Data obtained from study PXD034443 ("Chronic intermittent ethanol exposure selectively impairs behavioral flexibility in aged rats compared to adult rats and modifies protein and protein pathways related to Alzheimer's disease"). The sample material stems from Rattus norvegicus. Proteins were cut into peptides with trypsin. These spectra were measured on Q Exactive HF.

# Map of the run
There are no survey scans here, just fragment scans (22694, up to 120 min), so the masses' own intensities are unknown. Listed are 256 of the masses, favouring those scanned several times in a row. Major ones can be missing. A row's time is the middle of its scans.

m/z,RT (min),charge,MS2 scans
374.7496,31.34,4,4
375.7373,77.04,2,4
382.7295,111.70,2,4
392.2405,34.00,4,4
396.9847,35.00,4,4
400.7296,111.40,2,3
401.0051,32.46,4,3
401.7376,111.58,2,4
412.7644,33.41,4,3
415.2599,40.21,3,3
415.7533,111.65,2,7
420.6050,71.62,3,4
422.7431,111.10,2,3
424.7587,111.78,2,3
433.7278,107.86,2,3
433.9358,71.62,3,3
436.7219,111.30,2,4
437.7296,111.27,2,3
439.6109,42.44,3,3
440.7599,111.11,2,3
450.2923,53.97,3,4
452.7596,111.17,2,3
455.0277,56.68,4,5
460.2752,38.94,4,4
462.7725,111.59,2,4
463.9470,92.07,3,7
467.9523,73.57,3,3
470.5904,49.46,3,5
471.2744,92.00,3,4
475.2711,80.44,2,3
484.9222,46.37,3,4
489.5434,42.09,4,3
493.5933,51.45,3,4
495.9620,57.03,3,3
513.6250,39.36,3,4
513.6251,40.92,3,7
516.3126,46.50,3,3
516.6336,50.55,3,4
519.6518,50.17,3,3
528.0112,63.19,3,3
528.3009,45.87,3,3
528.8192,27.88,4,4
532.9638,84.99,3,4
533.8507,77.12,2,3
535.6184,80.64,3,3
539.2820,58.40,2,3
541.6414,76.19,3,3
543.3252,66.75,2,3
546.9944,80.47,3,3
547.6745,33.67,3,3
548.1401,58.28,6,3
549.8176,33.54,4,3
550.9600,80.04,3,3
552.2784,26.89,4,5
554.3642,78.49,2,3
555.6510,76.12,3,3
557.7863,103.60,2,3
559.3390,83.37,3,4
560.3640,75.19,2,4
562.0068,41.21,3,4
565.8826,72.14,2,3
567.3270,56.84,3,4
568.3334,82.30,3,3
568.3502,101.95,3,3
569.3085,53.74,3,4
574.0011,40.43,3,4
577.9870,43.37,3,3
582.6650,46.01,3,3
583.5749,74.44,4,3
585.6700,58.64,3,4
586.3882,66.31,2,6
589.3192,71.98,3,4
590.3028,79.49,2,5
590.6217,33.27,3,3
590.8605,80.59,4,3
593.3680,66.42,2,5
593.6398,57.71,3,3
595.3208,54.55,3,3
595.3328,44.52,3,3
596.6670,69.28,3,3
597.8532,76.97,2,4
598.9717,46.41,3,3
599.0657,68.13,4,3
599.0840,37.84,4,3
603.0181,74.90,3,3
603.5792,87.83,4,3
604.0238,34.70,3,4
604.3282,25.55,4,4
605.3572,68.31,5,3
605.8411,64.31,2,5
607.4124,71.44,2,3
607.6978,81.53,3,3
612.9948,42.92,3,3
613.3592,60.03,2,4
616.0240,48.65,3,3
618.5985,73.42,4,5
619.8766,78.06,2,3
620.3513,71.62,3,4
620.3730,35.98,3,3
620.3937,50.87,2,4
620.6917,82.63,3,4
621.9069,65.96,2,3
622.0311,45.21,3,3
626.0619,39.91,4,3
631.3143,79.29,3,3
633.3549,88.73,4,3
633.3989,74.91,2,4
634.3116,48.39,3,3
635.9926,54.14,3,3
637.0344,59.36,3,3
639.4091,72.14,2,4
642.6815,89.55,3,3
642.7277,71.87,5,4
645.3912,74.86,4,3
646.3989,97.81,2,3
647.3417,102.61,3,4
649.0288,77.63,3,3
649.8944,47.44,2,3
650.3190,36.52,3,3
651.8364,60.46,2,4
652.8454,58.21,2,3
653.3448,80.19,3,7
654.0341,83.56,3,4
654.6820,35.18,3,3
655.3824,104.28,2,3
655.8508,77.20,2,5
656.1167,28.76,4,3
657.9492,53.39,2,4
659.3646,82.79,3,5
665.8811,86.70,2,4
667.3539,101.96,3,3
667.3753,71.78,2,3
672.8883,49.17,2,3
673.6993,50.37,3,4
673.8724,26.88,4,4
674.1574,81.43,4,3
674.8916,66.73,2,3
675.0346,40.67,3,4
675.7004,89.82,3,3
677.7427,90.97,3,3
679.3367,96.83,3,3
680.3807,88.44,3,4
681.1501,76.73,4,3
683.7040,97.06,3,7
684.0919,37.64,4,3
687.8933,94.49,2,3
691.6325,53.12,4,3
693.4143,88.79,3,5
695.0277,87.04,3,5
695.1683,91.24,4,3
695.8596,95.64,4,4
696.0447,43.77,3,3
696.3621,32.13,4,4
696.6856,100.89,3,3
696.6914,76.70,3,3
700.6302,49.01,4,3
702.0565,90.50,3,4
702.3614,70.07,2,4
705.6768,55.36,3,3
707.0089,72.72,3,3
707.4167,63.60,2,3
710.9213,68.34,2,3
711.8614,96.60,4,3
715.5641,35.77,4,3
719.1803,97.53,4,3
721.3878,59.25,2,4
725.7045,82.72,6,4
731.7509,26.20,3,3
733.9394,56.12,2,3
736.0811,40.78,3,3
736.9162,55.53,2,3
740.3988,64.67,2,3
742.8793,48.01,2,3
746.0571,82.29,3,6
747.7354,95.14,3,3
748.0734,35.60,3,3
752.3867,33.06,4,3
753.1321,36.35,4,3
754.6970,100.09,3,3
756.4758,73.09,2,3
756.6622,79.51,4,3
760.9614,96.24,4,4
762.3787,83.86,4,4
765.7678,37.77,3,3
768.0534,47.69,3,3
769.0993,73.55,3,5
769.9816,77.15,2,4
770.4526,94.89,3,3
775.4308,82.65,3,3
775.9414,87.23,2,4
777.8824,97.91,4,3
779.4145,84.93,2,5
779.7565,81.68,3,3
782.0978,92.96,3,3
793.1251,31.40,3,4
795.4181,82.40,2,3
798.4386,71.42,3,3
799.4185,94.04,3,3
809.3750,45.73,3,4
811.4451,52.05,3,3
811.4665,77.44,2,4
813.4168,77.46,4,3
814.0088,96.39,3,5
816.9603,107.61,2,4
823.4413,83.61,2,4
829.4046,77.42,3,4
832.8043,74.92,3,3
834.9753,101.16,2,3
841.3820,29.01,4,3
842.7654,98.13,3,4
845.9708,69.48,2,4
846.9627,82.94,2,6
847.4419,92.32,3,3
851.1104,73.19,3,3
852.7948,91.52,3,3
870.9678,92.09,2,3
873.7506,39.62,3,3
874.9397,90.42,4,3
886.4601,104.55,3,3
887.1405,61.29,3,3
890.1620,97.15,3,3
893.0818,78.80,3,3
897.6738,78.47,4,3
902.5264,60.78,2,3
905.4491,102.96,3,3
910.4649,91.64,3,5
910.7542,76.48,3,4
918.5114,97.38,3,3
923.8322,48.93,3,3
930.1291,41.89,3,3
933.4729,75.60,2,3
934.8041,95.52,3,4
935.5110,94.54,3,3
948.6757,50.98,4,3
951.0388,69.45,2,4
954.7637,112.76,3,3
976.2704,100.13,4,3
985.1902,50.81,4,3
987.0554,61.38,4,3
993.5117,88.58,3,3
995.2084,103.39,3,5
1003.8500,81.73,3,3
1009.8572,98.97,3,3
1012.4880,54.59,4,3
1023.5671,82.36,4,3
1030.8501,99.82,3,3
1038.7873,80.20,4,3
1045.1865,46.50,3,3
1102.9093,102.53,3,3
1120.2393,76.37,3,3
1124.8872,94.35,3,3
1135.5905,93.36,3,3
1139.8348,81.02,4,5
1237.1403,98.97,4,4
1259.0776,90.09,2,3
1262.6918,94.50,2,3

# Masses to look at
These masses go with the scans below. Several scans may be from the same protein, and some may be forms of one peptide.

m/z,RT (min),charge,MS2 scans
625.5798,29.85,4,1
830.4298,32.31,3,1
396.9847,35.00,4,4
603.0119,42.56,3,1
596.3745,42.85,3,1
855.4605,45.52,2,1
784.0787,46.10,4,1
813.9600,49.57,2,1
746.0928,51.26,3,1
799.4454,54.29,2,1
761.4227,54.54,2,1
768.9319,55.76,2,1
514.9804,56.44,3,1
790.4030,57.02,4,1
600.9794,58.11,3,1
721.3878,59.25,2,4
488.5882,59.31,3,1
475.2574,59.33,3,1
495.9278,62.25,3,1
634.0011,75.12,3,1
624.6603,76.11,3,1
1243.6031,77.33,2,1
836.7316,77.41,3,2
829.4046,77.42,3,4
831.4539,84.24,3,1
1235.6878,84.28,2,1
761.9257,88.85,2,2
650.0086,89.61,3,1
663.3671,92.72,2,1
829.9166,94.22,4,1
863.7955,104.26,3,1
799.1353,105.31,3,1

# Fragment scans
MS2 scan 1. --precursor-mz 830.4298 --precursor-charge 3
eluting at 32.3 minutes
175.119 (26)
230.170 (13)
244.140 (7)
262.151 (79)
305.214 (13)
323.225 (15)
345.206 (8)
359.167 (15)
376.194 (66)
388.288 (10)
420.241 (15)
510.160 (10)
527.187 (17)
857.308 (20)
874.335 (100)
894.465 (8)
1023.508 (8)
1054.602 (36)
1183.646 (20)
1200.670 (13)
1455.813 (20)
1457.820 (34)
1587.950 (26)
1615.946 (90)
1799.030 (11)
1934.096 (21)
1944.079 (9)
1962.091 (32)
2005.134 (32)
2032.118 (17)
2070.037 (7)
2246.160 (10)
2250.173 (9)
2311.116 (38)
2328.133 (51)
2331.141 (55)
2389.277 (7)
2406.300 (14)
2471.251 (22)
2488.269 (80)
Peptide matches:
* [TMTpro]-DK[TMTpro]SDEK[TMTpro]PSYC[Trioxidation]NSR: probable
From: Prolow-density lipoprotein receptor-related protein 1 (Lrp1, G3V928)
Peak identities:
m/z 175.12: y1
m/z 262.15: y2
m/z 376.19: y3
m/z 527.19: y4
m/z 874.34: y7
m/z 2070.04: y12
m/z 420.24: b1
m/z 1054.60: b4
m/z 1183.65: b5
m/z 1615.95: b6
m/z 244.14: y2-18
m/z 359.17: y3-17
m/z 510.16: y4-17
m/z 857.31: y7-17
m/z 1587.95: a6
m/z 305.21: whole tag

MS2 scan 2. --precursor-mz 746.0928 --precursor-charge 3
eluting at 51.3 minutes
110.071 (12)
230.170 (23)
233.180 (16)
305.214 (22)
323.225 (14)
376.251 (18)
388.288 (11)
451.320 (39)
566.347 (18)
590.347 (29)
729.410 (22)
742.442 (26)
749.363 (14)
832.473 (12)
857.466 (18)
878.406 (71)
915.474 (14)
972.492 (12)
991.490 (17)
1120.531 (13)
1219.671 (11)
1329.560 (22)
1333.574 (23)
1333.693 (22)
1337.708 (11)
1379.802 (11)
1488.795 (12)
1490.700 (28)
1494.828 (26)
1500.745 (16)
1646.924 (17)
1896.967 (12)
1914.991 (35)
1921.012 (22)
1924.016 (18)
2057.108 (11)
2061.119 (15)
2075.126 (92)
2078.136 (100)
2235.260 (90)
Peptide matches:
* [TMTpro]-AVDLEK[TMTpro]DDYQK[TMTpro]: secure
From: Hdc homolog, cell cycle regulator (Heca, F1M590)
Peak identities:
m/z 451.32: y1
m/z 742.44: y3
m/z 857.47: y4
m/z 972.49: y5
m/z 1646.92: y8
m/z 376.25: b1
m/z 590.35: b3
m/z 832.47: b5
m/z 1379.80: b7
m/z 1494.83: b8
m/z 305.21: whole tag

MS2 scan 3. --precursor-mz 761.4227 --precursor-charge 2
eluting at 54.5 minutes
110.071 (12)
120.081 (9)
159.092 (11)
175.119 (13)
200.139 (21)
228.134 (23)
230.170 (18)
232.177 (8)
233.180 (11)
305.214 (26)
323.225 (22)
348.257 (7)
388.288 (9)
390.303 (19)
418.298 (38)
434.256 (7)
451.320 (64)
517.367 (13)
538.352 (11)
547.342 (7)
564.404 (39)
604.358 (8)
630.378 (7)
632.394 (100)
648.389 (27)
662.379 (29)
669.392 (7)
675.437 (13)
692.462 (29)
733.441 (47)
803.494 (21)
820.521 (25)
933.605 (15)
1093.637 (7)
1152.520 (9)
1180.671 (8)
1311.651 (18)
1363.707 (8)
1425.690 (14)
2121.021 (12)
Peptide matches:
* NLNSC[Carbamidomethyl]LQQLK[TMTpro]: secure
From: Golgin A3 (Golga3, D3ZLD5)
Peak identities:
m/z 451.32: y1
m/z 564.40: y2
m/z 692.46: y3
m/z 820.52: y4
m/z 933.61: y5
m/z 1093.64: y6
m/z 1180.67: y7
m/z 228.13: b2
m/z 675.44: y3-17
m/z 803.49: y4-17
m/z 200.14: a2
m/z 305.21: whole tag

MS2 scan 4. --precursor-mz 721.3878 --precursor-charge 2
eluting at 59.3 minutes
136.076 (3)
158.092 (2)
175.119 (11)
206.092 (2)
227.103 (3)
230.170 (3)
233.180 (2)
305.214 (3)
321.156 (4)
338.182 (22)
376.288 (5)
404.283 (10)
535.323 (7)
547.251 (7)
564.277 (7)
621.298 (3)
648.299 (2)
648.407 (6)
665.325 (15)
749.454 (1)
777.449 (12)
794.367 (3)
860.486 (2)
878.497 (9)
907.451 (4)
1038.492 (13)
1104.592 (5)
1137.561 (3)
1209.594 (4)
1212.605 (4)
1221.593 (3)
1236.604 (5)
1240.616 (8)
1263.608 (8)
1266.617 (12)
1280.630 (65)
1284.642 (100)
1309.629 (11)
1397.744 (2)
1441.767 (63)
Peptide matches:
* [TMTpro]-VMLETPEYR: secure
From: Fam49b protein (Cyrib, B2GUZ9)
Peak identities:
m/z 175.12: y1
m/z 338.18: y2
m/z 564.28: y4
m/z 665.33: y5
m/z 794.37: y6
m/z 907.45: y7
m/z 1038.49: y8
m/z 404.28: b1
m/z 535.32: b2
m/z 648.41: b3
m/z 777.45: b4
m/z 878.50: b5
m/z 1104.59: b7
m/z 158.09: y1-17
m/z 321.16: y2-17
m/z 547.25: y4-17
m/z 648.30: y5-17
m/z 860.49: b5-18
m/z 376.29: a1
m/z 749.45: a4
m/z 1441.77: precursor
m/z 136.08: immonium Y
m/z 305.21: whole tag

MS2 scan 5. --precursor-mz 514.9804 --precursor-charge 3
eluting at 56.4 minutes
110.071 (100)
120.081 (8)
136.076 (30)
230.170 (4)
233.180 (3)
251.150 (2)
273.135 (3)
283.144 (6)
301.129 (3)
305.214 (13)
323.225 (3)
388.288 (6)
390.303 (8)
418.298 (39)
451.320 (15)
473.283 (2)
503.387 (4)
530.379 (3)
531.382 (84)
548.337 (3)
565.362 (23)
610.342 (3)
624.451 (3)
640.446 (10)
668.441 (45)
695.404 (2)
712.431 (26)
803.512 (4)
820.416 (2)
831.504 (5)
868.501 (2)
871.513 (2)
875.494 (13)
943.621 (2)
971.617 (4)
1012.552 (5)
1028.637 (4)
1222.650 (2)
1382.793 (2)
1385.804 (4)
Peptide matches:
* [TMTpro]-IIHYFNK[TMTpro]: secure
From: Dedicator of cyto-kinesis 3 (Dock3, F1M4N6)
Peak identities:
m/z 451.32: y1
m/z 565.36: y2
m/z 712.43: y3
m/z 875.49: y4
m/z 1012.55: y5
m/z 418.30: b1
m/z 531.38: b2
m/z 668.44: b3
m/z 831.50: b4
m/z 548.34: y2-17
m/z 695.40: y3-17
m/z 390.30: a1
m/z 503.39: a2
m/z 640.45: a3
m/z 803.51: a4
m/z 251.15: internal IH
m/z 273.14: internal HY-28
m/z 301.13: internal HY
m/z 110.07: immonium H
m/z 120.08: immonium F
m/z 136.08: immonium Y
m/z 305.21: whole tag

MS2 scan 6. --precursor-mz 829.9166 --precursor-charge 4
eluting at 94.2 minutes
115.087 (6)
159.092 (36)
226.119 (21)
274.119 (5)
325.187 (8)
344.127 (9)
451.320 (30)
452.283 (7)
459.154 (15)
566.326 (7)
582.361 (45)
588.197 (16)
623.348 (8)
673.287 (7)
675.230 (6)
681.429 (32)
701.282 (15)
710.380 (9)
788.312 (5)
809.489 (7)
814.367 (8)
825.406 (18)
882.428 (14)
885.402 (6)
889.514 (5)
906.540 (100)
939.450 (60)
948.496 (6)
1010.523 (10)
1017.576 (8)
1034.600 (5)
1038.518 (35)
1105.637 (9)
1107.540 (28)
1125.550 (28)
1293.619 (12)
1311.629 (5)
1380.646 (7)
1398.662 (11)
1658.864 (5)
Peptide matches:
* [TMTpro]-FNGSDGGVSWSPMDDELLAQPQVMK[TMTpro]: secure
From: SEC14 domain and spectrin repeat-containing protein 1 (Sestd1, B5DFL9)
Peak identities:
m/z 451.32: y1
m/z 582.36: y2
m/z 681.43: y3
m/z 809.49: y4
m/z 906.54: y5
m/z 1034.60: y6
m/z 1105.64: y7
m/z 452.28: b1
m/z 566.33: b2
m/z 623.35: b3
m/z 710.38: b4
m/z 825.41: b5
m/z 882.43: b6
m/z 939.45: b7
m/z 1038.52: b8
m/z 1125.55: b9
m/z 1311.63: b10
m/z 1398.66: b11
m/z 889.51: y5-17
m/z 1017.58: y6-17
m/z 1107.54: b9-18
m/z 1293.62: b10-18
m/z 1380.65: b11-18
m/z 1010.52: a8
m/z 226.12: internal QP
m/z 274.12: internal SW
m/z 325.19: internal PQV
m/z 344.13: internal PMD
m/z 459.15: internal PMDD
m/z 588.20: internal PMDDE
m/z 701.28: internal PMDDEL
m/z 159.09: immonium W

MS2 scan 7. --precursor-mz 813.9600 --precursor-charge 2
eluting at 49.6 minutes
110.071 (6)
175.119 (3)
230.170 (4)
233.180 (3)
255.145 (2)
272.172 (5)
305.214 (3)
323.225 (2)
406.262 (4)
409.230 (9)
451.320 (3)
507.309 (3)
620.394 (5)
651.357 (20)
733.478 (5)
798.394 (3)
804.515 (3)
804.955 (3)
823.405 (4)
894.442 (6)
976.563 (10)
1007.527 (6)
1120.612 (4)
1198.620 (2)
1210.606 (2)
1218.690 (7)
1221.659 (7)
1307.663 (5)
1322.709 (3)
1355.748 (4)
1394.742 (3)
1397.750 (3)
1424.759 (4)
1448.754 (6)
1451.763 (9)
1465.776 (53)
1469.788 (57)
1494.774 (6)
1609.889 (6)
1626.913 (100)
Peptide matches:
* [TMTpro]-TTLLAGDIEHPR: secure
From: Prolow-density lipoprotein receptor-related protein 1 (Lrp1, G3V928)
Peak identities:
m/z 175.12: y1
m/z 272.17: y2
m/z 409.23: y3
m/z 651.36: y5
m/z 823.41: y7
m/z 894.44: y8
m/z 1007.53: y9
m/z 1120.61: y10
m/z 1221.66: y11
m/z 406.26: b1
m/z 507.31: b2
m/z 620.39: b3
m/z 733.48: b4
m/z 804.52: b5
m/z 976.56: b7
m/z 1218.69: b9
m/z 1355.75: b10
m/z 255.15: y2-17
m/z 804.96: precursor-18(2+)
m/z 1626.91: precursor
m/z 110.07: immonium H
m/z 305.21: whole tag

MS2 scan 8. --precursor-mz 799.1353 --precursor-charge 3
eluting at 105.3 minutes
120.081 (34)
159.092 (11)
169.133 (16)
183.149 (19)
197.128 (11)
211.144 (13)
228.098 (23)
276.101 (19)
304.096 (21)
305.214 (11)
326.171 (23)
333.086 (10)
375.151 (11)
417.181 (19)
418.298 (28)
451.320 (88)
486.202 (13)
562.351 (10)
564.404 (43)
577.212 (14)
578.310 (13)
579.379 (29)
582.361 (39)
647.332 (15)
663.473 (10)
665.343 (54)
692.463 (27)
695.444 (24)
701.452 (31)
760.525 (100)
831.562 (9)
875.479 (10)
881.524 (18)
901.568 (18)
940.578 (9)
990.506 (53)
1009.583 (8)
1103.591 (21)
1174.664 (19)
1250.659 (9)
Peptide matches:
* [TMTpro]-IPSVVTGTDIVQWLMK[TMTpro]: secure
From: Regulator of G-protein signaling 6 (Rgs6, A0A8I6G3X7)
Peak identities:
m/z 451.32: y1
m/z 582.36: y2
m/z 695.44: y3
m/z 881.52: y4
m/z 1009.58: y5
m/z 418.30: b1
m/z 701.45: b4
m/z 901.57: b6
m/z 1174.66: b9
m/z 940.58: b7-18
m/z 375.15: internal TGTD
m/z 159.09: immonium W
m/z 305.21: whole tag
Probable co-eluting peptide: [TMTpro]-ASDSPIDLFC[Carbamidomethyl]GDFVGDISEAVIQK[TMTpro] [z=4] - b3 578.31, y2 579.38, b4 665.34, y3 692.46, b6 875.48, b7 990.51, b8 1103.59, b9 1250.66

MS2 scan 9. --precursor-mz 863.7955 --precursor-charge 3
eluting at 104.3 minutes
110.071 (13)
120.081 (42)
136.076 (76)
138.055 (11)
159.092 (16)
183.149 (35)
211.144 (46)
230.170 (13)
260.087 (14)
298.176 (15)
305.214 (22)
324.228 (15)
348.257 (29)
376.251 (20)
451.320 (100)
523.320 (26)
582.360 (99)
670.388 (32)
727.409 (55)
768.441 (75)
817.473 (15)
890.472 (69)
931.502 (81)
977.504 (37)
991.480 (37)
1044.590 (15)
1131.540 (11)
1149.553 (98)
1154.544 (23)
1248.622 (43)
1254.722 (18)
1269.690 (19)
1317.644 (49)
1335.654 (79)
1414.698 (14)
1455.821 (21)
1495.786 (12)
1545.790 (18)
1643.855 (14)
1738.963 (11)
Peptide matches:
* [TMTpro]-AFFGYSGDVSPLIYWMK[TMTpro]: secure
From: Interleukin-1 receptor accessory protein-like 1 (Il1rapl1, P59824)
Peak identities:
m/z 451.32: y1
m/z 582.36: y2
m/z 768.44: y3
m/z 931.50: y4
m/z 1044.59: y5
m/z 1254.72: y7
m/z 376.25: b1
m/z 523.32: b2
m/z 670.39: b3
m/z 727.41: b4
m/z 890.47: b5
m/z 977.50: b6
m/z 1149.55: b8
m/z 1248.62: b9
m/z 1335.65: b10
m/z 1545.79: b12
m/z 1131.54: b8-18
m/z 1317.64: b10-18
m/z 1414.70: b11-18
m/z 348.26: a1
m/z 183.15: internal PL-28
m/z 211.14: internal PL
m/z 260.09: internal SGD
m/z 298.18: internal SPL
m/z 324.23: internal PLI
m/z 120.08: immonium F
m/z 136.08: immonium Y
m/z 159.09: immonium W
m/z 305.21: whole tag

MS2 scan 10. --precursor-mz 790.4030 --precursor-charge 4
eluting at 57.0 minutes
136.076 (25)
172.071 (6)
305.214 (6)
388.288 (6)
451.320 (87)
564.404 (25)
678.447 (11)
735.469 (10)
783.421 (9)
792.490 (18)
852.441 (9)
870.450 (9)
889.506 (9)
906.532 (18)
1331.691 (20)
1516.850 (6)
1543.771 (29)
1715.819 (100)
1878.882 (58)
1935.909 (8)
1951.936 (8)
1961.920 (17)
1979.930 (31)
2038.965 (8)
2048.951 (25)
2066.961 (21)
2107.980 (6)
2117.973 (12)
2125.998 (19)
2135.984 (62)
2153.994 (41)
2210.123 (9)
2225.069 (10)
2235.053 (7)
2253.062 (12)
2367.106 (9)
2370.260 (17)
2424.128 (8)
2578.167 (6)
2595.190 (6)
Peptide matches:
* [TMTpro]-TFTESYAARPDGDYTSSVNGGNIK[TMTpro]: secure
From: Zinc finger C2HC domain-containing protein 1A (Zc2hc1a, A0A8I6AU51)
Peak identities:
m/z 451.32: y1
m/z 564.40: y2
m/z 678.45: y3
m/z 735.47: y4
m/z 792.49: y5
m/z 906.53: y6
m/z 783.42: b4
m/z 870.45: b5
m/z 1331.69: b9
m/z 1543.77: b11
m/z 1715.82: b13
m/z 1878.88: b14
m/z 1979.93: b15
m/z 2066.96: b16
m/z 2153.99: b17
m/z 2253.06: b18
m/z 2367.11: b19
m/z 2424.13: b20
m/z 2595.19: b22
m/z 889.51: y6-17
m/z 852.44: b5-18
m/z 1961.92: b15-18
m/z 2048.95: b16-18
m/z 2135.98: b17-18
m/z 2235.05: b18-18
m/z 2578.17: b22-17
m/z 1951.94: a15
m/z 2038.97: a16
m/z 2126.00: a17
m/z 2225.07: a18
m/z 172.07: internal NG
m/z 136.08: immonium Y
m/z 305.21: whole tag

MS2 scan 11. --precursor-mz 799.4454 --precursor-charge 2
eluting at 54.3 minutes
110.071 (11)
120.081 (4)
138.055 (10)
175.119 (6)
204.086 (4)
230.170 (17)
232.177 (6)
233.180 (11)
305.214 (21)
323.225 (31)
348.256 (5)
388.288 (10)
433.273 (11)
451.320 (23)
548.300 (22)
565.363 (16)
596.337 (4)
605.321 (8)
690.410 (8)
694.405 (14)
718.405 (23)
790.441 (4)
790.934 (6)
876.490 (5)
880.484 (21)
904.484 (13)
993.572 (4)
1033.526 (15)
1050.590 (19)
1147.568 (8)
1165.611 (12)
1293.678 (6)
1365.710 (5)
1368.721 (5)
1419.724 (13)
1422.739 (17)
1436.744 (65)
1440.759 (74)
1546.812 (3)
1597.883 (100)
Peptide matches:
* [TMTpro]-QDGLWENK[TMTpro]: secure
From: Golgin A3 (Golga3, D3ZLD5)
Peak identities:
m/z 451.32: y1
m/z 565.36: y2
m/z 694.41: y3
m/z 880.48: y4
m/z 993.57: y5
m/z 1050.59: y6
m/z 1165.61: y7
m/z 433.27: b1
m/z 548.30: b2
m/z 605.32: b3
m/z 718.41: b4
m/z 904.48: b5
m/z 1033.53: b6
m/z 1147.57: b7
m/z 690.41: a4
m/z 876.49: a5
m/z 790.44: precursor-18(2+)
m/z 790.93: precursor-17(2+)
m/z 1597.88: precursor
m/z 305.21: whole tag

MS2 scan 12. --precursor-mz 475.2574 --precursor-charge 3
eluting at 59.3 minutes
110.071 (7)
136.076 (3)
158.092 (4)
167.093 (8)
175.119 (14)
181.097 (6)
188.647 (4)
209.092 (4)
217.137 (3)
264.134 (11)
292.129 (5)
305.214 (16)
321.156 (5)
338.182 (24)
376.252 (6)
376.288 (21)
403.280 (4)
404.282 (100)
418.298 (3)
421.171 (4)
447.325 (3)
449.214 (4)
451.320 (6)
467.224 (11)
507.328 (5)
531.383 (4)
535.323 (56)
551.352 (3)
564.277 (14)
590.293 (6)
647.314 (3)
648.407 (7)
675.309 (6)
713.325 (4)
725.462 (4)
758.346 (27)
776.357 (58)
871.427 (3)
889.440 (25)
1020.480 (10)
Compared with scan 4, this peptide measures about 18.01 Da lighter. Recurring here: that scan's b1, b2, b3, y1, y2 and y4. Moved by the same mass: that scan's y5 to 647.31, y6 to 776.36, y7 to 889.44, y8 to 1020.48.
Peptide matches:
* [TMTpro]-VMLET[Dehydrated]PEYR: favoured
* [TMTpro]-VMLE[Dehydrated]TPEYR: outside chance
These differ only in where the modification sits.
From: Fam49b protein (Cyrib, B2GUZ9)
Peak identities for the leading candidate:
m/z 175.12: y1
m/z 338.18: y2
m/z 467.22: y3
m/z 564.28: y4
m/z 647.31: y5
m/z 776.36: y6
m/z 889.44: y7
m/z 1020.48: y8
m/z 404.28: b1
m/z 535.32: b2
m/z 648.41: b3
m/z 158.09: y1-17
m/z 321.16: y2-17
m/z 449.21: y3-18
m/z 758.35: y6-18
m/z 871.43: y7-18
m/z 376.29: a1
m/z 507.33: a2
m/z 181.10: internal T[Dehydrated]P
m/z 136.08: immonium Y
m/z 305.21: whole tag

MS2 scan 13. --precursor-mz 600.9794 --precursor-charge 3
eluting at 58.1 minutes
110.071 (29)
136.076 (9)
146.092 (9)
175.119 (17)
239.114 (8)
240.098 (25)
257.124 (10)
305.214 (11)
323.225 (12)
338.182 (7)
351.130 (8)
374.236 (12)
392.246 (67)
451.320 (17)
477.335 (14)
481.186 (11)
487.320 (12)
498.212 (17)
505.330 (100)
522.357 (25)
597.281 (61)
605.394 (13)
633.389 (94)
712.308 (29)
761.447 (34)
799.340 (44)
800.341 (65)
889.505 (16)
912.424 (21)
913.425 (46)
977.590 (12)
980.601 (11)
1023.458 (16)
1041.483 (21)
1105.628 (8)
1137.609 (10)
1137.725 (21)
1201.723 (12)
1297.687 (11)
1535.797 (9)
Peptide matches:
* [TMTpro]-SLQQQLSDVC[Carbamidomethyl]YR: secure
From: SEC14 domain and spectrin repeat-containing protein 1 (Sestd1, B5DFL9)
Peak identities:
m/z 175.12: y1
m/z 338.18: y2
m/z 498.21: y3
m/z 597.28: y4
m/z 712.31: y5
m/z 799.34: y6
m/z 912.42: y7
m/z 392.25: b1
m/z 505.33: b2
m/z 633.39: b3
m/z 761.45: b4
m/z 889.51: b5
m/z 481.19: y3-17
m/z 1023.46: y8-17
m/z 487.32: b2-18
m/z 477.34: a2
m/z 605.39: a3
m/z 257.12: internal QQ
m/z 136.08: immonium Y
m/z 305.21: whole tag

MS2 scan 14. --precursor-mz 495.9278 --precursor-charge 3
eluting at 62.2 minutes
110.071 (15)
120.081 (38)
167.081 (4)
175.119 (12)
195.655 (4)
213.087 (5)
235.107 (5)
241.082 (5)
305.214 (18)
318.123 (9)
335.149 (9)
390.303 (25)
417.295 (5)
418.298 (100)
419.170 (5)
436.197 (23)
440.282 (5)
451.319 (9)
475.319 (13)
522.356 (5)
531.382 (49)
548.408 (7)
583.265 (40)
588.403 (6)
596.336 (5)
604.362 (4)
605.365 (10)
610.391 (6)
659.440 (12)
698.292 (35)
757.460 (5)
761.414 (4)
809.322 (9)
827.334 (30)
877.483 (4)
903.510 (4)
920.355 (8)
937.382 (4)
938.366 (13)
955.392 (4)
Peptide matches:
* [TMTpro]-ILQEDFTC[Carbamidomethyl]R: secure
From: Prolow-density lipoprotein receptor-related protein 1 (Lrp1, G3V928)
Peak identities:
m/z 175.12: y1
m/z 335.15: y2
m/z 436.20: y3
m/z 583.27: y4
m/z 698.29: y5
m/z 827.33: y6
m/z 955.39: y7
m/z 418.30: b1
m/z 531.38: b2
m/z 659.44: b3
m/z 903.51: b5
m/z 318.12: y2-17
m/z 419.17: y3-17
m/z 809.32: y6-18
m/z 937.38: y7-18
m/z 938.37: y7-17
m/z 390.30: a1
m/z 120.08: immonium F
m/z 305.21: whole tag

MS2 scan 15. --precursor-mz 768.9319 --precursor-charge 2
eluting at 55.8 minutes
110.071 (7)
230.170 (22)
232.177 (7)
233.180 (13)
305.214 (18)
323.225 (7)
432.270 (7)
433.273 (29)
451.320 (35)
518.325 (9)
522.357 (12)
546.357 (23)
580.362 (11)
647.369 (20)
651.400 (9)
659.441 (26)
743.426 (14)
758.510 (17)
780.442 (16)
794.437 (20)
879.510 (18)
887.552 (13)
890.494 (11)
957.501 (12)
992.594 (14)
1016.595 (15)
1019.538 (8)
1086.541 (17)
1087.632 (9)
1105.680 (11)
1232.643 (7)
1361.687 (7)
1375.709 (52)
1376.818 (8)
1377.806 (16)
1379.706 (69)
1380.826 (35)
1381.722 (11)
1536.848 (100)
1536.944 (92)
Peptide matches:
* [TMTpro]-GGVEFYEK[TMTpro]: secure
From: Transmembrane protein 177 (Tmem177, Q4KM93)
Peak identities:
m/z 451.32: y1
m/z 580.36: y2
m/z 743.43: y3
m/z 890.49: y4
m/z 1019.54: y5
m/z 518.33: b3
m/z 647.37: b4
m/z 794.44: b5
m/z 957.50: b6
m/z 1086.54: b7
m/z 1536.85: precursor
m/z 305.21: whole tag
Probable co-eluting peptide: [TMTpro]-QIIVEEAK[TMTpro] [z=2] - y2 522.36, b2 546.36, y3 651.40, b3 659.44, b4 758.51, y4 780.44, y5 879.51, b5 887.55, y6 992.59, b6 1016.60, b7 1087.63, y7 1105.68

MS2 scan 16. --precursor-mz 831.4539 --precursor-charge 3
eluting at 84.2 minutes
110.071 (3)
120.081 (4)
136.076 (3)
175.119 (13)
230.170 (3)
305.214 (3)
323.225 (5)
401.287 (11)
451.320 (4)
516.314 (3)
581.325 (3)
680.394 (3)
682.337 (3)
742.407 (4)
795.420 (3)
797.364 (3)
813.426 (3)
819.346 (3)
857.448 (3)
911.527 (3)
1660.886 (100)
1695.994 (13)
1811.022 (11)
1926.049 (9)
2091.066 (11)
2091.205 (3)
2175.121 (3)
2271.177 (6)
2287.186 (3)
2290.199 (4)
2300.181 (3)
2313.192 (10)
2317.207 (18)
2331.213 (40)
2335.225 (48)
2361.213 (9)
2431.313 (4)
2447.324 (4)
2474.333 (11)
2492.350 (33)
Peptide matches:
* [TMTpro]-FDDDK[TMTpro]VSIVTPEDILR with a sodium ion in place of a proton (+21.982 Da); the site is not settled: uncertain
From: Ubiquitin carboxyl-terminal hydrolase (Usp14, Q5U2N2), if the peptide is right
Peak identities:
m/z 175.12: y1
m/z 401.29: y3
m/z 516.31: y4
m/z 742.41: y6
m/z 1811.02: y13
m/z 1926.05: y14
m/z 682.34: b3
m/z 819.35: b4
m/z 2492.35: precursor
m/z 120.08: immonium F
m/z 305.21: whole tag

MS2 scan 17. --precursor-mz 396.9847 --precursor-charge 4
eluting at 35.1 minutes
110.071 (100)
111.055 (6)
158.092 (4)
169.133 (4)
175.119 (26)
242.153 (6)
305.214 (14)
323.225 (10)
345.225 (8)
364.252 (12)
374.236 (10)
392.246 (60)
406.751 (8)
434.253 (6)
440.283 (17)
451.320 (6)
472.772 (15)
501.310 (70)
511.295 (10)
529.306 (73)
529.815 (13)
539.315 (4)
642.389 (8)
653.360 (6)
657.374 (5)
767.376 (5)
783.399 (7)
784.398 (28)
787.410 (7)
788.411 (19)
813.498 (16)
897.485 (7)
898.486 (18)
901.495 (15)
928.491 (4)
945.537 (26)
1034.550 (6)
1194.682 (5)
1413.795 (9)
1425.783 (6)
Peptide matches: no peptide assigned

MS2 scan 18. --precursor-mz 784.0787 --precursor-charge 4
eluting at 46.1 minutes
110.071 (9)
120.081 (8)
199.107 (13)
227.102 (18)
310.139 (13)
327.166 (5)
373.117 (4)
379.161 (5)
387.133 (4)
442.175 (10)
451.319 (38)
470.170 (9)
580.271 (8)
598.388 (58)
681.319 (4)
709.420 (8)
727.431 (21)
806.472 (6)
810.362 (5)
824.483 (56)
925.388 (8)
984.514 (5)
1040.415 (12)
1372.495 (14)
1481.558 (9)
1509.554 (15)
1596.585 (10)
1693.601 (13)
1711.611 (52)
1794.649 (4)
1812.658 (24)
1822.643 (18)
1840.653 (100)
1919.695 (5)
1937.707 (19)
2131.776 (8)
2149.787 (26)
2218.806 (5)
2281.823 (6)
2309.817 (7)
Peptide matches:
* [TMTpro]-C[Carbamidomethyl]DTEDDC[Carbamidomethyl]GDHSDEPPDC[Carbamidomethyl]PEFK[TMTpro]: secure
From: Prolow-density lipoprotein receptor-related protein 1 (Lrp1, G3V928)
Peak identities:
m/z 451.32: y1
m/z 598.39: y2
m/z 727.43: y3
m/z 824.48: y4
m/z 984.51: y5
m/z 580.27: b2
m/z 681.32: b3
m/z 810.36: b4
m/z 925.39: b5
m/z 1040.42: b6
m/z 1372.50: b9
m/z 1509.55: b10
m/z 1596.59: b11
m/z 1711.61: b12
m/z 1840.65: b13
m/z 1937.71: b14
m/z 2149.79: b16
m/z 2309.82: b17
m/z 709.42: y3-18
m/z 806.47: y4-18
m/z 1693.60: b12-18
m/z 1822.64: b13-18
m/z 1919.70: b14-18
m/z 2131.78: b16-18
m/z 1481.56: a10
m/z 1812.66: a13
m/z 2281.82: a17
m/z 199.11: internal EP-28
m/z 227.10: internal EP
m/z 310.14: internal PPD
m/z 373.12: internal PDC[Carbamidomethyl]
m/z 387.13: internal C[Carbamidomethyl]PE
m/z 470.17: internal PPDC[Carbamidomethyl]
m/z 110.07: immonium H
m/z 120.08: immonium F

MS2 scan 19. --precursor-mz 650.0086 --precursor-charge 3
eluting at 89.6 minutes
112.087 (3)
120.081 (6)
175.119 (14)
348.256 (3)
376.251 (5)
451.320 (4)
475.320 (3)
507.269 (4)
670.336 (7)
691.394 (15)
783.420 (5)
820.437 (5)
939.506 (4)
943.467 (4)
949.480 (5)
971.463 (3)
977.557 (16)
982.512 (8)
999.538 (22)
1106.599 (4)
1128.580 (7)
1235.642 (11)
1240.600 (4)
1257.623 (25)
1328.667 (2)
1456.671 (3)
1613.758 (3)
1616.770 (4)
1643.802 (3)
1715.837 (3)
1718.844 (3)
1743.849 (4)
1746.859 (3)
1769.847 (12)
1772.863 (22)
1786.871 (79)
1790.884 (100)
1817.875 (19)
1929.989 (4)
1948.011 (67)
Peptide matches:
* [TMTpro]-AVTDEEPFLIFANR + a sodium ion in place of a proton (+21.982 Da) (site open): probable
From: Prolow-density lipoprotein receptor-related protein 1 (Lrp1, G3V928)
Peak identities:
m/z 175.12: y1
m/z 507.27: y4
m/z 977.56: y8
m/z 1128.58: y9
m/z 1257.62: y10
m/z 376.25: b1
m/z 475.32: b2
m/z 691.39: b4
m/z 820.44: b5
m/z 971.46: b6
m/z 1328.67: b9
m/z 1240.60: y10-17
m/z 1456.67: y12-17
m/z 348.26: a1
m/z 943.47: a6
m/z 1948.01: precursor
m/z 112.09: immonium R-17
m/z 120.08: immonium F

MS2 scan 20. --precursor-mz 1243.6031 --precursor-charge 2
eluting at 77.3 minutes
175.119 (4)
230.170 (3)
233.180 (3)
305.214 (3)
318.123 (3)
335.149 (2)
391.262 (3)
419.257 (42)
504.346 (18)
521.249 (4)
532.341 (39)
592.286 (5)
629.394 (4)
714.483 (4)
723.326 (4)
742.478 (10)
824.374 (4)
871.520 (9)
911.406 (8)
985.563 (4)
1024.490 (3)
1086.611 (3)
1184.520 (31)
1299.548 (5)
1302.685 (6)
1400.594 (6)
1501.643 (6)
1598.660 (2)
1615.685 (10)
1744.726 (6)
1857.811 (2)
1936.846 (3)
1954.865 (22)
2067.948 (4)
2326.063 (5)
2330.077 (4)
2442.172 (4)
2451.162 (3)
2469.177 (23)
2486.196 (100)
Peptide matches:
* [TMTpro]-NLPIENTTDC[Carbamidomethyl]LSTMASVC[Carbamidomethyl]R: secure
From: Fam49b protein (Cyrib, B2GUZ9)
Peak identities:
m/z 175.12: y1
m/z 335.15: y2
m/z 521.25: y4
m/z 592.29: y5
m/z 723.33: y6
m/z 824.37: y7
m/z 911.41: y8
m/z 1024.49: y9
m/z 1184.52: y10
m/z 1299.55: y11
m/z 1400.59: y12
m/z 1501.64: y13
m/z 1615.69: y14
m/z 1744.73: y15
m/z 1857.81: y16
m/z 1954.87: y17
m/z 2067.95: y18
m/z 419.26: b1
m/z 532.34: b2
m/z 629.39: b3
m/z 742.48: b4
m/z 871.52: b5
m/z 985.56: b6
m/z 1086.61: b7
m/z 1302.69: b9
m/z 318.12: y2-17
m/z 1598.66: y14-17
m/z 1936.85: y17-18
m/z 391.26: a1
m/z 504.35: a2
m/z 714.48: a4
m/z 2486.20: precursor
m/z 305.21: whole tag

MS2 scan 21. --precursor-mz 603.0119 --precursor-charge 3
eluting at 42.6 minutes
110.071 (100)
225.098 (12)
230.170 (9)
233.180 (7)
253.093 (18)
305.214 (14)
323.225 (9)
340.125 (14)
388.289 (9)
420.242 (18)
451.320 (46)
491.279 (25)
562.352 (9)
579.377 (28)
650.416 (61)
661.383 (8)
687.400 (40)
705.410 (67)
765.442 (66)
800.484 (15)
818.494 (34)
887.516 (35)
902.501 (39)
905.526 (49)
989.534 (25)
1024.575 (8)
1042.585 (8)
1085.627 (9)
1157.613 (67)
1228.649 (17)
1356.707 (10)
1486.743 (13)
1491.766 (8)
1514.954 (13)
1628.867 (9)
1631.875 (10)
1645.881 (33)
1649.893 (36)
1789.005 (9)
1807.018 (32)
Peptide matches:
* [TMTpro]-DALTLSHDAQK[TMTpro]: secure
From: Transmembrane protein 177 (Tmem177, Q4KM93)
Peak identities:
m/z 451.32: y1
m/z 579.38: y2
m/z 650.42: y3
m/z 765.44: y4
m/z 902.50: y5
m/z 989.53: y6
m/z 420.24: b1
m/z 491.28: b2
m/z 705.41: b4
m/z 818.49: b5
m/z 905.53: b6
m/z 1042.59: b7
m/z 1157.61: b8
m/z 1228.65: b9
m/z 1356.71: b10
m/z 562.35: y2-17
m/z 687.40: b4-18
m/z 800.48: b5-18
m/z 887.52: b6-18
m/z 1024.58: b7-18
m/z 1807.02: precursor
m/z 225.10: internal SH
m/z 253.09: internal HD
m/z 340.13: internal SHD
m/z 110.07: immonium H
m/z 305.21: whole tag

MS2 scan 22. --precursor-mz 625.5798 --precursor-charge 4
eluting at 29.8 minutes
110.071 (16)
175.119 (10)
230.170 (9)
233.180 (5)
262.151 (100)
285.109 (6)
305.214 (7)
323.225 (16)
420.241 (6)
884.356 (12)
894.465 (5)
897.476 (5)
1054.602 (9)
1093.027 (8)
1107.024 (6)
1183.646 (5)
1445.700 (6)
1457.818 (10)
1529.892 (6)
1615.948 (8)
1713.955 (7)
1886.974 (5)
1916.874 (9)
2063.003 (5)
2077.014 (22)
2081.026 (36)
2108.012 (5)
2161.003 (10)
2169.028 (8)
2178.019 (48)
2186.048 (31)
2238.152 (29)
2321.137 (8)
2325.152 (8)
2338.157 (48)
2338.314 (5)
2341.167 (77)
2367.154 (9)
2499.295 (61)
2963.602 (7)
Relative to scan 1, the neutral mass is about 10.02 Da heavier. Shared peaks include that scan's b1, b4, b5, b6, y1 and y2. Shifted by that mass: that scan's y7 to 884.36.
Peptide matches:
* [TMTpro]-DK[TMTpro]SDEK[TMTpro]PSYC[Carbamidomethyl]N[Deamidated]SR: secure
From: Prolow-density lipoprotein receptor-related protein 1 (Lrp1, G3V928)
Peak identities:
m/z 175.12: y1
m/z 262.15: y2
m/z 884.36: y7
m/z 1445.70: y9
m/z 420.24: b1
m/z 1054.60: b4
m/z 1183.65: b5
m/z 1615.95: b6
m/z 2238.15: b11
m/z 2499.30: precursor
m/z 305.21: whole tag

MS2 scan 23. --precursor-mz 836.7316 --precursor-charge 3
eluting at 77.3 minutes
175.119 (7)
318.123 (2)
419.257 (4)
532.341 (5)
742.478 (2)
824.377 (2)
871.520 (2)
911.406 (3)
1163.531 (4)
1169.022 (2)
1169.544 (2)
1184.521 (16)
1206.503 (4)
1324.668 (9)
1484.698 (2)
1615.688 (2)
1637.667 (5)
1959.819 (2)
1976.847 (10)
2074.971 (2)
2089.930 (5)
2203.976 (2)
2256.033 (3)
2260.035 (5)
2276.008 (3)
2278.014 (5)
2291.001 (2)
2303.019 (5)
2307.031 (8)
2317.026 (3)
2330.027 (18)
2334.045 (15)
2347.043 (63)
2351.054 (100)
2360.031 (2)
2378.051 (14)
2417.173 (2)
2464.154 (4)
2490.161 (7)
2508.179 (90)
Relative to scan 20, this peptide measures about 21.98 Da heavier. Shared peaks include that scan's b1, b2, b4, b5, y1, y7, y8 and y10. Moved by the same mass: that scan's b9 to 1324.67, y14 to 1637.67, y17 to 1976.85, y18 to 2089.93.
Peptide matches:
* [TMTpro]-NLPIENTTDC[Carbamidomethyl]LSTMASVC[Carbamidomethyl]R and a sodium ion in place of a proton (+21.982 Da), position not fixed by the fragments: probable
From: Fam49b protein (Cyrib, B2GUZ9)
Peak identities:
m/z 175.12: y1
m/z 824.38: y7
m/z 911.41: y8
m/z 1184.52: y10
m/z 1637.67: y14
m/z 1976.85: y17
m/z 2089.93: y18
m/z 419.26: b1
m/z 532.34: b2
m/z 742.48: b4
m/z 871.52: b5
m/z 1324.67: b9
m/z 1484.70: b10
m/z 2074.97: b16
m/z 318.12: y2-17
m/z 1959.82: y17-17
m/z 2317.03: b18-17
m/z 2508.18: precursor

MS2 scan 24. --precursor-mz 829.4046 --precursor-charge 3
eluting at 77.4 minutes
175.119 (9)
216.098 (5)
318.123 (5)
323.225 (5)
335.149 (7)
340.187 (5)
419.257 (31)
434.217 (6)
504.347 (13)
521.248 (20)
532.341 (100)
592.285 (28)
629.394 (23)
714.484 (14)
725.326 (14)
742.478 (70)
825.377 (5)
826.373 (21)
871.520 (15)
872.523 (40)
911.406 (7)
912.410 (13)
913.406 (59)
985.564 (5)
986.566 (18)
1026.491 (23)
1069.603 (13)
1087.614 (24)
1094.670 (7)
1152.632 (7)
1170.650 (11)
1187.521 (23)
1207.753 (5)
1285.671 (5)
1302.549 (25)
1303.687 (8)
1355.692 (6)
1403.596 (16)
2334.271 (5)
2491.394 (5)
Same neutral mass as scan 20, in a different charge state and at about the same time. Recurring here: that scan's b4, b5, b6, y1, y2, y4, y5 and y8.
Peptide matches:
* [TMTpro]-NLPIENTTDC[Carbamidomethyl]LSTMASVC[Carbamidomethyl]R: secure
From: Fam49b protein (Cyrib, B2GUZ9)
Peak identities:
m/z 175.12: y1
m/z 335.15: y2
m/z 434.22: y3
m/z 521.25: y4
m/z 592.29: y5
m/z 911.41: y8
m/z 419.26: b1
m/z 532.34: b2
m/z 629.39: b3
m/z 742.48: b4
m/z 871.52: b5
m/z 985.56: b6
m/z 318.12: y2-17
m/z 504.35: a2
m/z 714.48: a4
m/z 216.10: internal NT
m/z 340.19: internal PIE

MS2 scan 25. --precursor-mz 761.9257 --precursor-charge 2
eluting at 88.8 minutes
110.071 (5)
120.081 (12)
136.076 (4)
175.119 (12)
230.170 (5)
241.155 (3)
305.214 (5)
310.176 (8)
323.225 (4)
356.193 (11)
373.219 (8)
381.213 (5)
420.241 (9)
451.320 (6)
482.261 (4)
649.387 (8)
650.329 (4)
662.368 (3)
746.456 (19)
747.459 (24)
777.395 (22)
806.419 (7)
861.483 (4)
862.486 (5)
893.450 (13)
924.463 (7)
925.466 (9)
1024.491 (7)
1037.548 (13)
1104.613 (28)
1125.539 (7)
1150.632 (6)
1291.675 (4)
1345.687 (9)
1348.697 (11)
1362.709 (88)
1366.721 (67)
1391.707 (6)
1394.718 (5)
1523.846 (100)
Peptide matches:
* [TMTpro]-DIEDFLLPTR: secure
From: Interleukin-1 receptor accessory protein-like 1 (Il1rapl1, P59824)
Peak identities:
m/z 175.12: y1
m/z 373.22: y3
m/z 746.46: y6
m/z 861.48: y7
m/z 420.24: b1
m/z 662.37: b3
m/z 777.40: b4
m/z 924.46: b5
m/z 1037.55: b6
m/z 1150.63: b7
m/z 356.19: y3-17
m/z 120.08: immonium F
m/z 305.21: whole tag

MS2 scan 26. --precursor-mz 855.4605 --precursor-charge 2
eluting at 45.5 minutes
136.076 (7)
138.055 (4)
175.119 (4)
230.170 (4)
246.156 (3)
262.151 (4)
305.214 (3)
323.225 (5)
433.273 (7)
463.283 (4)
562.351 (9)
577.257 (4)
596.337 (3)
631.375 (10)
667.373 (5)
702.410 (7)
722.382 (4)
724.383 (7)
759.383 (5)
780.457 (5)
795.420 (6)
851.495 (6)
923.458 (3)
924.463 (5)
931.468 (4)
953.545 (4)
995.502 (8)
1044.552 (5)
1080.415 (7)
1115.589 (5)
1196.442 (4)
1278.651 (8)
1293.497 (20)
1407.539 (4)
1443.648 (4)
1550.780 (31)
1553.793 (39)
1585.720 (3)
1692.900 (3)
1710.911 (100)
Peptide matches:
* [TMTpro]-QYALATPGATGEAR: probable
From: cysteine--tRNA ligase (Cars2, A0A8I5ZXZ9)
Peak identities:
m/z 175.12: y1
m/z 246.16: y2
m/z 433.27: b1
m/z 596.34: b2
m/z 667.37: b3
m/z 780.46: b4
m/z 851.50: b5
m/z 136.08: immonium Y
m/z 305.21: whole tag

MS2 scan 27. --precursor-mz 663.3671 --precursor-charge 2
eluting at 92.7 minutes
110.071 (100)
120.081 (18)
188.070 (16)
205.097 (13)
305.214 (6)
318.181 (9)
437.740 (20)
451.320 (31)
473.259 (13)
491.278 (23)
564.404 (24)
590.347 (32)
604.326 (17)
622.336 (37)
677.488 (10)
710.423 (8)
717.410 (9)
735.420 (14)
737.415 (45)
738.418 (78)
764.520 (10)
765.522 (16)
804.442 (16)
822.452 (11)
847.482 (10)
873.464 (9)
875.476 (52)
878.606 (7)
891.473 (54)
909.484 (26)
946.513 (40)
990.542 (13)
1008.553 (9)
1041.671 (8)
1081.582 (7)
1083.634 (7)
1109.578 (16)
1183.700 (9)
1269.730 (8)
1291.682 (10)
Peptide matches:
* [TMTpro]-ETSISSVIW: secure
From: Interleukin-1 receptor accessory protein-like 1 (Il1rapl1, P59824)
Peak identities:
m/z 205.10: y1
m/z 318.18: y2
m/z 622.34: b3
m/z 735.42: b4
m/z 822.45: b5
m/z 909.48: b6
m/z 1008.55: b7
m/z 604.33: b3-18
m/z 717.41: b4-18
m/z 804.44: b5-18
m/z 891.47: b6-18
m/z 990.54: b7-18
m/z 305.21: whole tag

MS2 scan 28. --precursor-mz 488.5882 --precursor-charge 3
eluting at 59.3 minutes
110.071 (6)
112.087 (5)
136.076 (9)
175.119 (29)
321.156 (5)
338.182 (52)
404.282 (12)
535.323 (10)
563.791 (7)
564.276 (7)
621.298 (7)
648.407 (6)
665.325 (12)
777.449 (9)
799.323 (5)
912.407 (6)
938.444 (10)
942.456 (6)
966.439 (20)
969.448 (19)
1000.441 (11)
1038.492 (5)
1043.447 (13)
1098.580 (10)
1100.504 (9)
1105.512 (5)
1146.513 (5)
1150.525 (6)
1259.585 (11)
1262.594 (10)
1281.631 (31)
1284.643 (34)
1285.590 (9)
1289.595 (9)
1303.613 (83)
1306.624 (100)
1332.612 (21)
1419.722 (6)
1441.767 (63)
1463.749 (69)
Against scan 4, this peptide measures about 21.98 Da heavier. Shared peaks include scan 4's b1, b2, b3, b4, y1 and y2.
Peptide matches:
* [TMTpro]-VMLETPEYR with a sodium ion in place of a proton (+21.982 Da) (unlocalised): probable
From: Fam49b protein (Cyrib, B2GUZ9)
Peak identities:
m/z 175.12: y1
m/z 338.18: y2
m/z 404.28: b1
m/z 535.32: b2
m/z 648.41: b3
m/z 777.45: b4
m/z 321.16: y2-17
m/z 799.32: y6-17
m/z 912.41: y7-17
m/z 1043.45: y8-17
m/z 1463.75: precursor
m/z 112.09: immonium R-17
m/z 136.08: immonium Y

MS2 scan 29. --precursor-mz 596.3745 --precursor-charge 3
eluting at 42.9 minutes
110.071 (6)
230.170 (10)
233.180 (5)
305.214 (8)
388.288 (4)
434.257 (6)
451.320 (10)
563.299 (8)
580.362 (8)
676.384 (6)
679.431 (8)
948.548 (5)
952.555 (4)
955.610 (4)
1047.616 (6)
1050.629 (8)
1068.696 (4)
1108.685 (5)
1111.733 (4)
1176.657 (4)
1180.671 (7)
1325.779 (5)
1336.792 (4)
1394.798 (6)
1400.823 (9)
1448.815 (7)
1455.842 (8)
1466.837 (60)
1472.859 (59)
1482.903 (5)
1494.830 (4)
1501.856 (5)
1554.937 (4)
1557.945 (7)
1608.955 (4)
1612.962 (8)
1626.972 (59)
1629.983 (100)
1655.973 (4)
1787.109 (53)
Peptide matches:
* [TMTpro]-EEIK[TMTpro]VEK[TMTpro]: probable
Peak identities:
m/z 451.32: y1
m/z 580.36: y2
m/z 679.43: y3
m/z 1111.73: y4
m/z 434.26: b1
m/z 563.30: b2
m/z 676.38: b3
m/z 1108.69: b4
m/z 1336.79: b6
m/z 1787.11: precursor
m/z 305.21: whole tag

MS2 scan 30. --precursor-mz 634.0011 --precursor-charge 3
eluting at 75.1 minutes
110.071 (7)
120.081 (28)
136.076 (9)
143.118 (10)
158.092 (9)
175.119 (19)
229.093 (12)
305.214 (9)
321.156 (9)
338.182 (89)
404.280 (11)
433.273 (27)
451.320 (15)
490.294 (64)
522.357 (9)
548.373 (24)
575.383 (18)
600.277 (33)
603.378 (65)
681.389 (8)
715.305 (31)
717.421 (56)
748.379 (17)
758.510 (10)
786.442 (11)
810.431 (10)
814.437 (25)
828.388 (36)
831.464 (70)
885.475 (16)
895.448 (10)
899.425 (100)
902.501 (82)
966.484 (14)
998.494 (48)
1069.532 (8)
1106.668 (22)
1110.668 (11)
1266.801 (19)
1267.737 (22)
Peptide matches:
* [TMTpro]-QGLNNAVALDFDYR: secure
From: Prolow-density lipoprotein receptor-related protein 1 (Lrp1, G3V928)
Peak identities:
m/z 175.12: y1
m/z 338.18: y2
m/z 600.28: y4
m/z 715.31: y5
m/z 828.39: y6
m/z 899.43: y7
m/z 998.49: y8
m/z 1069.53: y9
m/z 433.27: b1
m/z 490.29: b2
m/z 603.38: b3
m/z 717.42: b4
m/z 831.46: b5
m/z 902.50: b6
m/z 158.09: y1-17
m/z 321.16: y2-17
m/z 814.44: b5-17
m/z 885.48: b6-17
m/z 575.38: a3
m/z 229.09: internal NN
m/z 120.08: immonium F
m/z 136.08: immonium Y
m/z 305.21: whole tag

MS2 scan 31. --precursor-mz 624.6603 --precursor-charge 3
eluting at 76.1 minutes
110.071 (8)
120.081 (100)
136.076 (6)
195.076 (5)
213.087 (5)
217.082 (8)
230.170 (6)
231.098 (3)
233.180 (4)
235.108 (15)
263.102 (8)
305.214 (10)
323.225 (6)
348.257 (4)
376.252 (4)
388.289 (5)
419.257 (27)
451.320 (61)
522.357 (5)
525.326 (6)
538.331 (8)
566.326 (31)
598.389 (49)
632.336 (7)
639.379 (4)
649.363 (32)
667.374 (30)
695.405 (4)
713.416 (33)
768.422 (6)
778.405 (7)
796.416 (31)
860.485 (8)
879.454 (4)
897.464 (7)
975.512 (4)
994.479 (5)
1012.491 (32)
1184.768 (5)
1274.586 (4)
Peptide matches:
* [TMTpro]-NFTETDFDFK[TMTpro]: secure
From: Dedicator of cyto-kinesis 3 (Dock3, F1M4N6)
Peak identities:
m/z 451.32: y1
m/z 598.39: y2
m/z 713.42: y3
m/z 860.49: y4
m/z 975.51: y5
m/z 419.26: b1
m/z 566.33: b2
m/z 667.37: b3
m/z 796.42: b4
m/z 897.46: b5
m/z 1012.49: b6
m/z 1274.59: b8
m/z 695.41: y3-18
m/z 649.36: b3-18
m/z 778.41: b4-18
m/z 879.45: b5-18
m/z 994.48: b6-18
m/z 538.33: a2
m/z 639.38: a3
m/z 768.42: a4
m/z 213.09: internal TE-18
m/z 217.08: internal TD
m/z 231.10: internal TE
m/z 235.11: internal DF-28
m/z 263.10: internal DF
m/z 120.08: immonium F
m/z 305.21: whole tag

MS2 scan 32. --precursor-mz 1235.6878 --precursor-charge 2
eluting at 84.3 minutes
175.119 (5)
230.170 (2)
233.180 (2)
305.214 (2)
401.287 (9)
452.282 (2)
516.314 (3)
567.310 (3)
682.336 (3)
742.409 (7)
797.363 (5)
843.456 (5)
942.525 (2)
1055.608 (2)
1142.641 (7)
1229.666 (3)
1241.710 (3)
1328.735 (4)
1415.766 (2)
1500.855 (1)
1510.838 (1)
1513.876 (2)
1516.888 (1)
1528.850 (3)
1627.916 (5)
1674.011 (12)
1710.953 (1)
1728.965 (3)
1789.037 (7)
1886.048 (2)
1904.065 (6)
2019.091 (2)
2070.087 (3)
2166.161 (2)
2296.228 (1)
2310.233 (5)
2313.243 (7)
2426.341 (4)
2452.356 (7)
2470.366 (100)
Peptide matches:
* [TMTpro]-FDDDK[TMTpro]VSIVTPEDILR: secure
From: Ubiquitin carboxyl-terminal hydrolase (Usp14, Q5U2N2)
Peak identities:
m/z 175.12: y1
m/z 401.29: y3
m/z 516.31: y4
m/z 742.41: y6
m/z 843.46: y7
m/z 942.53: y8
m/z 1055.61: y9
m/z 1142.64: y10
m/z 1241.71: y11
m/z 1674.01: y12
m/z 1789.04: y13
m/z 1904.07: y14
m/z 2019.09: y15
m/z 452.28: b1
m/z 567.31: b2
m/z 682.34: b3
m/z 797.36: b4
m/z 1229.67: b5
m/z 1328.74: b6
m/z 1415.77: b7
m/z 1528.85: b8
m/z 1627.92: b9
m/z 1728.97: b10
m/z 2070.09: b13
m/z 1886.05: y14-18
m/z 1510.84: b8-18
m/z 1710.95: b10-18
m/z 2166.16: b14-17
m/z 1500.86: a8
m/z 2470.37: precursor
m/z 305.21: whole tag

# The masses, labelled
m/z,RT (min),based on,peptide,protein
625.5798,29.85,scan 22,[TMTpro]-DK[TMTpro]SDEK[TMTpro]PSYC[Carbamidomethyl]N[Deamidated]SR,Lrp1
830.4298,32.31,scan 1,[TMTpro]-DK[TMTpro]SDEK[TMTpro]PSYC[Trioxidation]NSR,Lrp1
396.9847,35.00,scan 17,not assigned,-
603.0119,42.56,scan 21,[TMTpro]-DALTLSHDAQK[TMTpro],Tmem177
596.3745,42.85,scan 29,[TMTpro]-EEIK[TMTpro]VEK[TMTpro],-
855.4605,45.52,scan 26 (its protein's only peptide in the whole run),[TMTpro]-QYALATPGATGEAR,Cars2 (rests on one peptide)
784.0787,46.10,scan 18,[TMTpro]-C[Carbamidomethyl]DTEDDC[Carbamidomethyl]GDHSDEPPDC[Carbamidomethyl]PEFK[TMTpro],Lrp1
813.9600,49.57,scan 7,[TMTpro]-TTLLAGDIEHPR,Lrp1
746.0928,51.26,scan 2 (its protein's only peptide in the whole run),[TMTpro]-AVDLEK[TMTpro]DDYQK[TMTpro],Heca (rests on one peptide)
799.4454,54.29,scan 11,[TMTpro]-QDGLWENK[TMTpro],Golga3
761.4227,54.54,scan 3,NLNSC[Carbamidomethyl]LQQLK[TMTpro],Golga3
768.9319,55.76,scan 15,[TMTpro]-GGVEFYEK[TMTpro],Tmem177
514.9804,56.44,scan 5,[TMTpro]-IIHYFNK[TMTpro],Dock3
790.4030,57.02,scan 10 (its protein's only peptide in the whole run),[TMTpro]-TFTESYAARPDGDYTSSVNGGNIK[TMTpro],Zc2hc1a (rests on one peptide)
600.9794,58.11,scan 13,[TMTpro]-SLQQQLSDVC[Carbamidomethyl]YR,Sestd1
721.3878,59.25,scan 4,[TMTpro]-VMLETPEYR,Cyrib
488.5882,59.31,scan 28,[TMTpro]-VMLETPEYR with a sodium ion in place of a proton (+21.982 Da); the site is not settled,Cyrib
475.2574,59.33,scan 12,[TMTpro]-VMLET[Dehydrated]PEYR (site uncertain),Cyrib
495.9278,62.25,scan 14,[TMTpro]-ILQEDFTC[Carbamidomethyl]R,Lrp1
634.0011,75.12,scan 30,[TMTpro]-QGLNNAVALDFDYR,Lrp1
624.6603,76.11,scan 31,[TMTpro]-NFTETDFDFK[TMTpro],Dock3
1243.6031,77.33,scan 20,[TMTpro]-NLPIENTTDC[Carbamidomethyl]LSTMASVC[Carbamidomethyl]R,Cyrib
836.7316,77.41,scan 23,[TMTpro]-NLPIENTTDC[Carbamidomethyl]LSTMASVC[Carbamidomethyl]R with a sodium ion in place of a proton (+21.982 Da) (unlocalised),Cyrib
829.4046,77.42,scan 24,[TMTpro]-NLPIENTTDC[Carbamidomethyl]LSTMASVC[Carbamidomethyl]R,Cyrib
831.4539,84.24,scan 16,[TMTpro]-FDDDK[TMTpro]VSIVTPEDILR + a sodium ion in place of a proton (+21.982 Da) (site open) (only a guess),"Usp14, if the peptide is right"
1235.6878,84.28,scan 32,[TMTpro]-FDDDK[TMTpro]VSIVTPEDILR,Usp14
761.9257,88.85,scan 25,[TMTpro]-DIEDFLLPTR,Il1rapl1
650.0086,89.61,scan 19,"[TMTpro]-AVTDEEPFLIFANR plus a sodium ion in place of a proton (+21.982 Da), site not determined",Lrp1
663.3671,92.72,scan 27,[TMTpro]-ETSISSVIW,Il1rapl1
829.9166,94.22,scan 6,[TMTpro]-FNGSDGGVSWSPMDDELLAQPQVMK[TMTpro],Sestd1
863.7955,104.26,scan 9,[TMTpro]-AFFGYSGDVSPLIYWMK[TMTpro],Il1rapl1
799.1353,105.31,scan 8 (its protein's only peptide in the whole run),[TMTpro]-IPSVVTGTDIVQWLMK[TMTpro],Rgs6 (rests on one peptide)

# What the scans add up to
- Scans 1, 7, 14, 18, 19, 22 and 30: 6 peptides of Prolow-density lipoprotein receptor-related protein 1 (Lrp1, G3V928). These scans cover residues 1380-1391, 2511-2519, 2553-2565, 3024-3037, 3055-3068 and 3354-3374 of its 4545 residues.
- Scans 3 and 11: 2 peptides of Golgin A3 (Golga3, D3ZLD5). These scans cover residues 8-15 and 1422-1431 of its 1487 residues.
- Scans 4, 12, 20, 23, 24 and 28: 2 peptides of Fam49b protein (Cyrib, B2GUZ9). These scans cover residues 214-241 of its 324 residues.
- Scans 5 and 31: 2 peptides of Dedicator of cyto-kinesis 3 (Dock3, F1M4N6). These scans cover residues 1022-1031 and 1297-1303 of its 2071 residues.
- Scans 6 and 13: 2 peptides of SEC14 domain and spectrin repeat-containing protein 1 (Sestd1, B5DFL9). These scans cover residues 225-249 and 354-365 of its 696 residues.
- Scans 9, 25 and 27: 3 peptides of Interleukin-1 receptor accessory protein-like 1 (Il1rapl1, P59824). These scans cover residues 166-175, 269-285 and 688-696 of its 696 residues.
- Scans 15 and 21: 2 peptides of Transmembrane protein 177 (Tmem177, Q4KM93). These scans cover residues 141-151 and 245-252 of its 311 residues.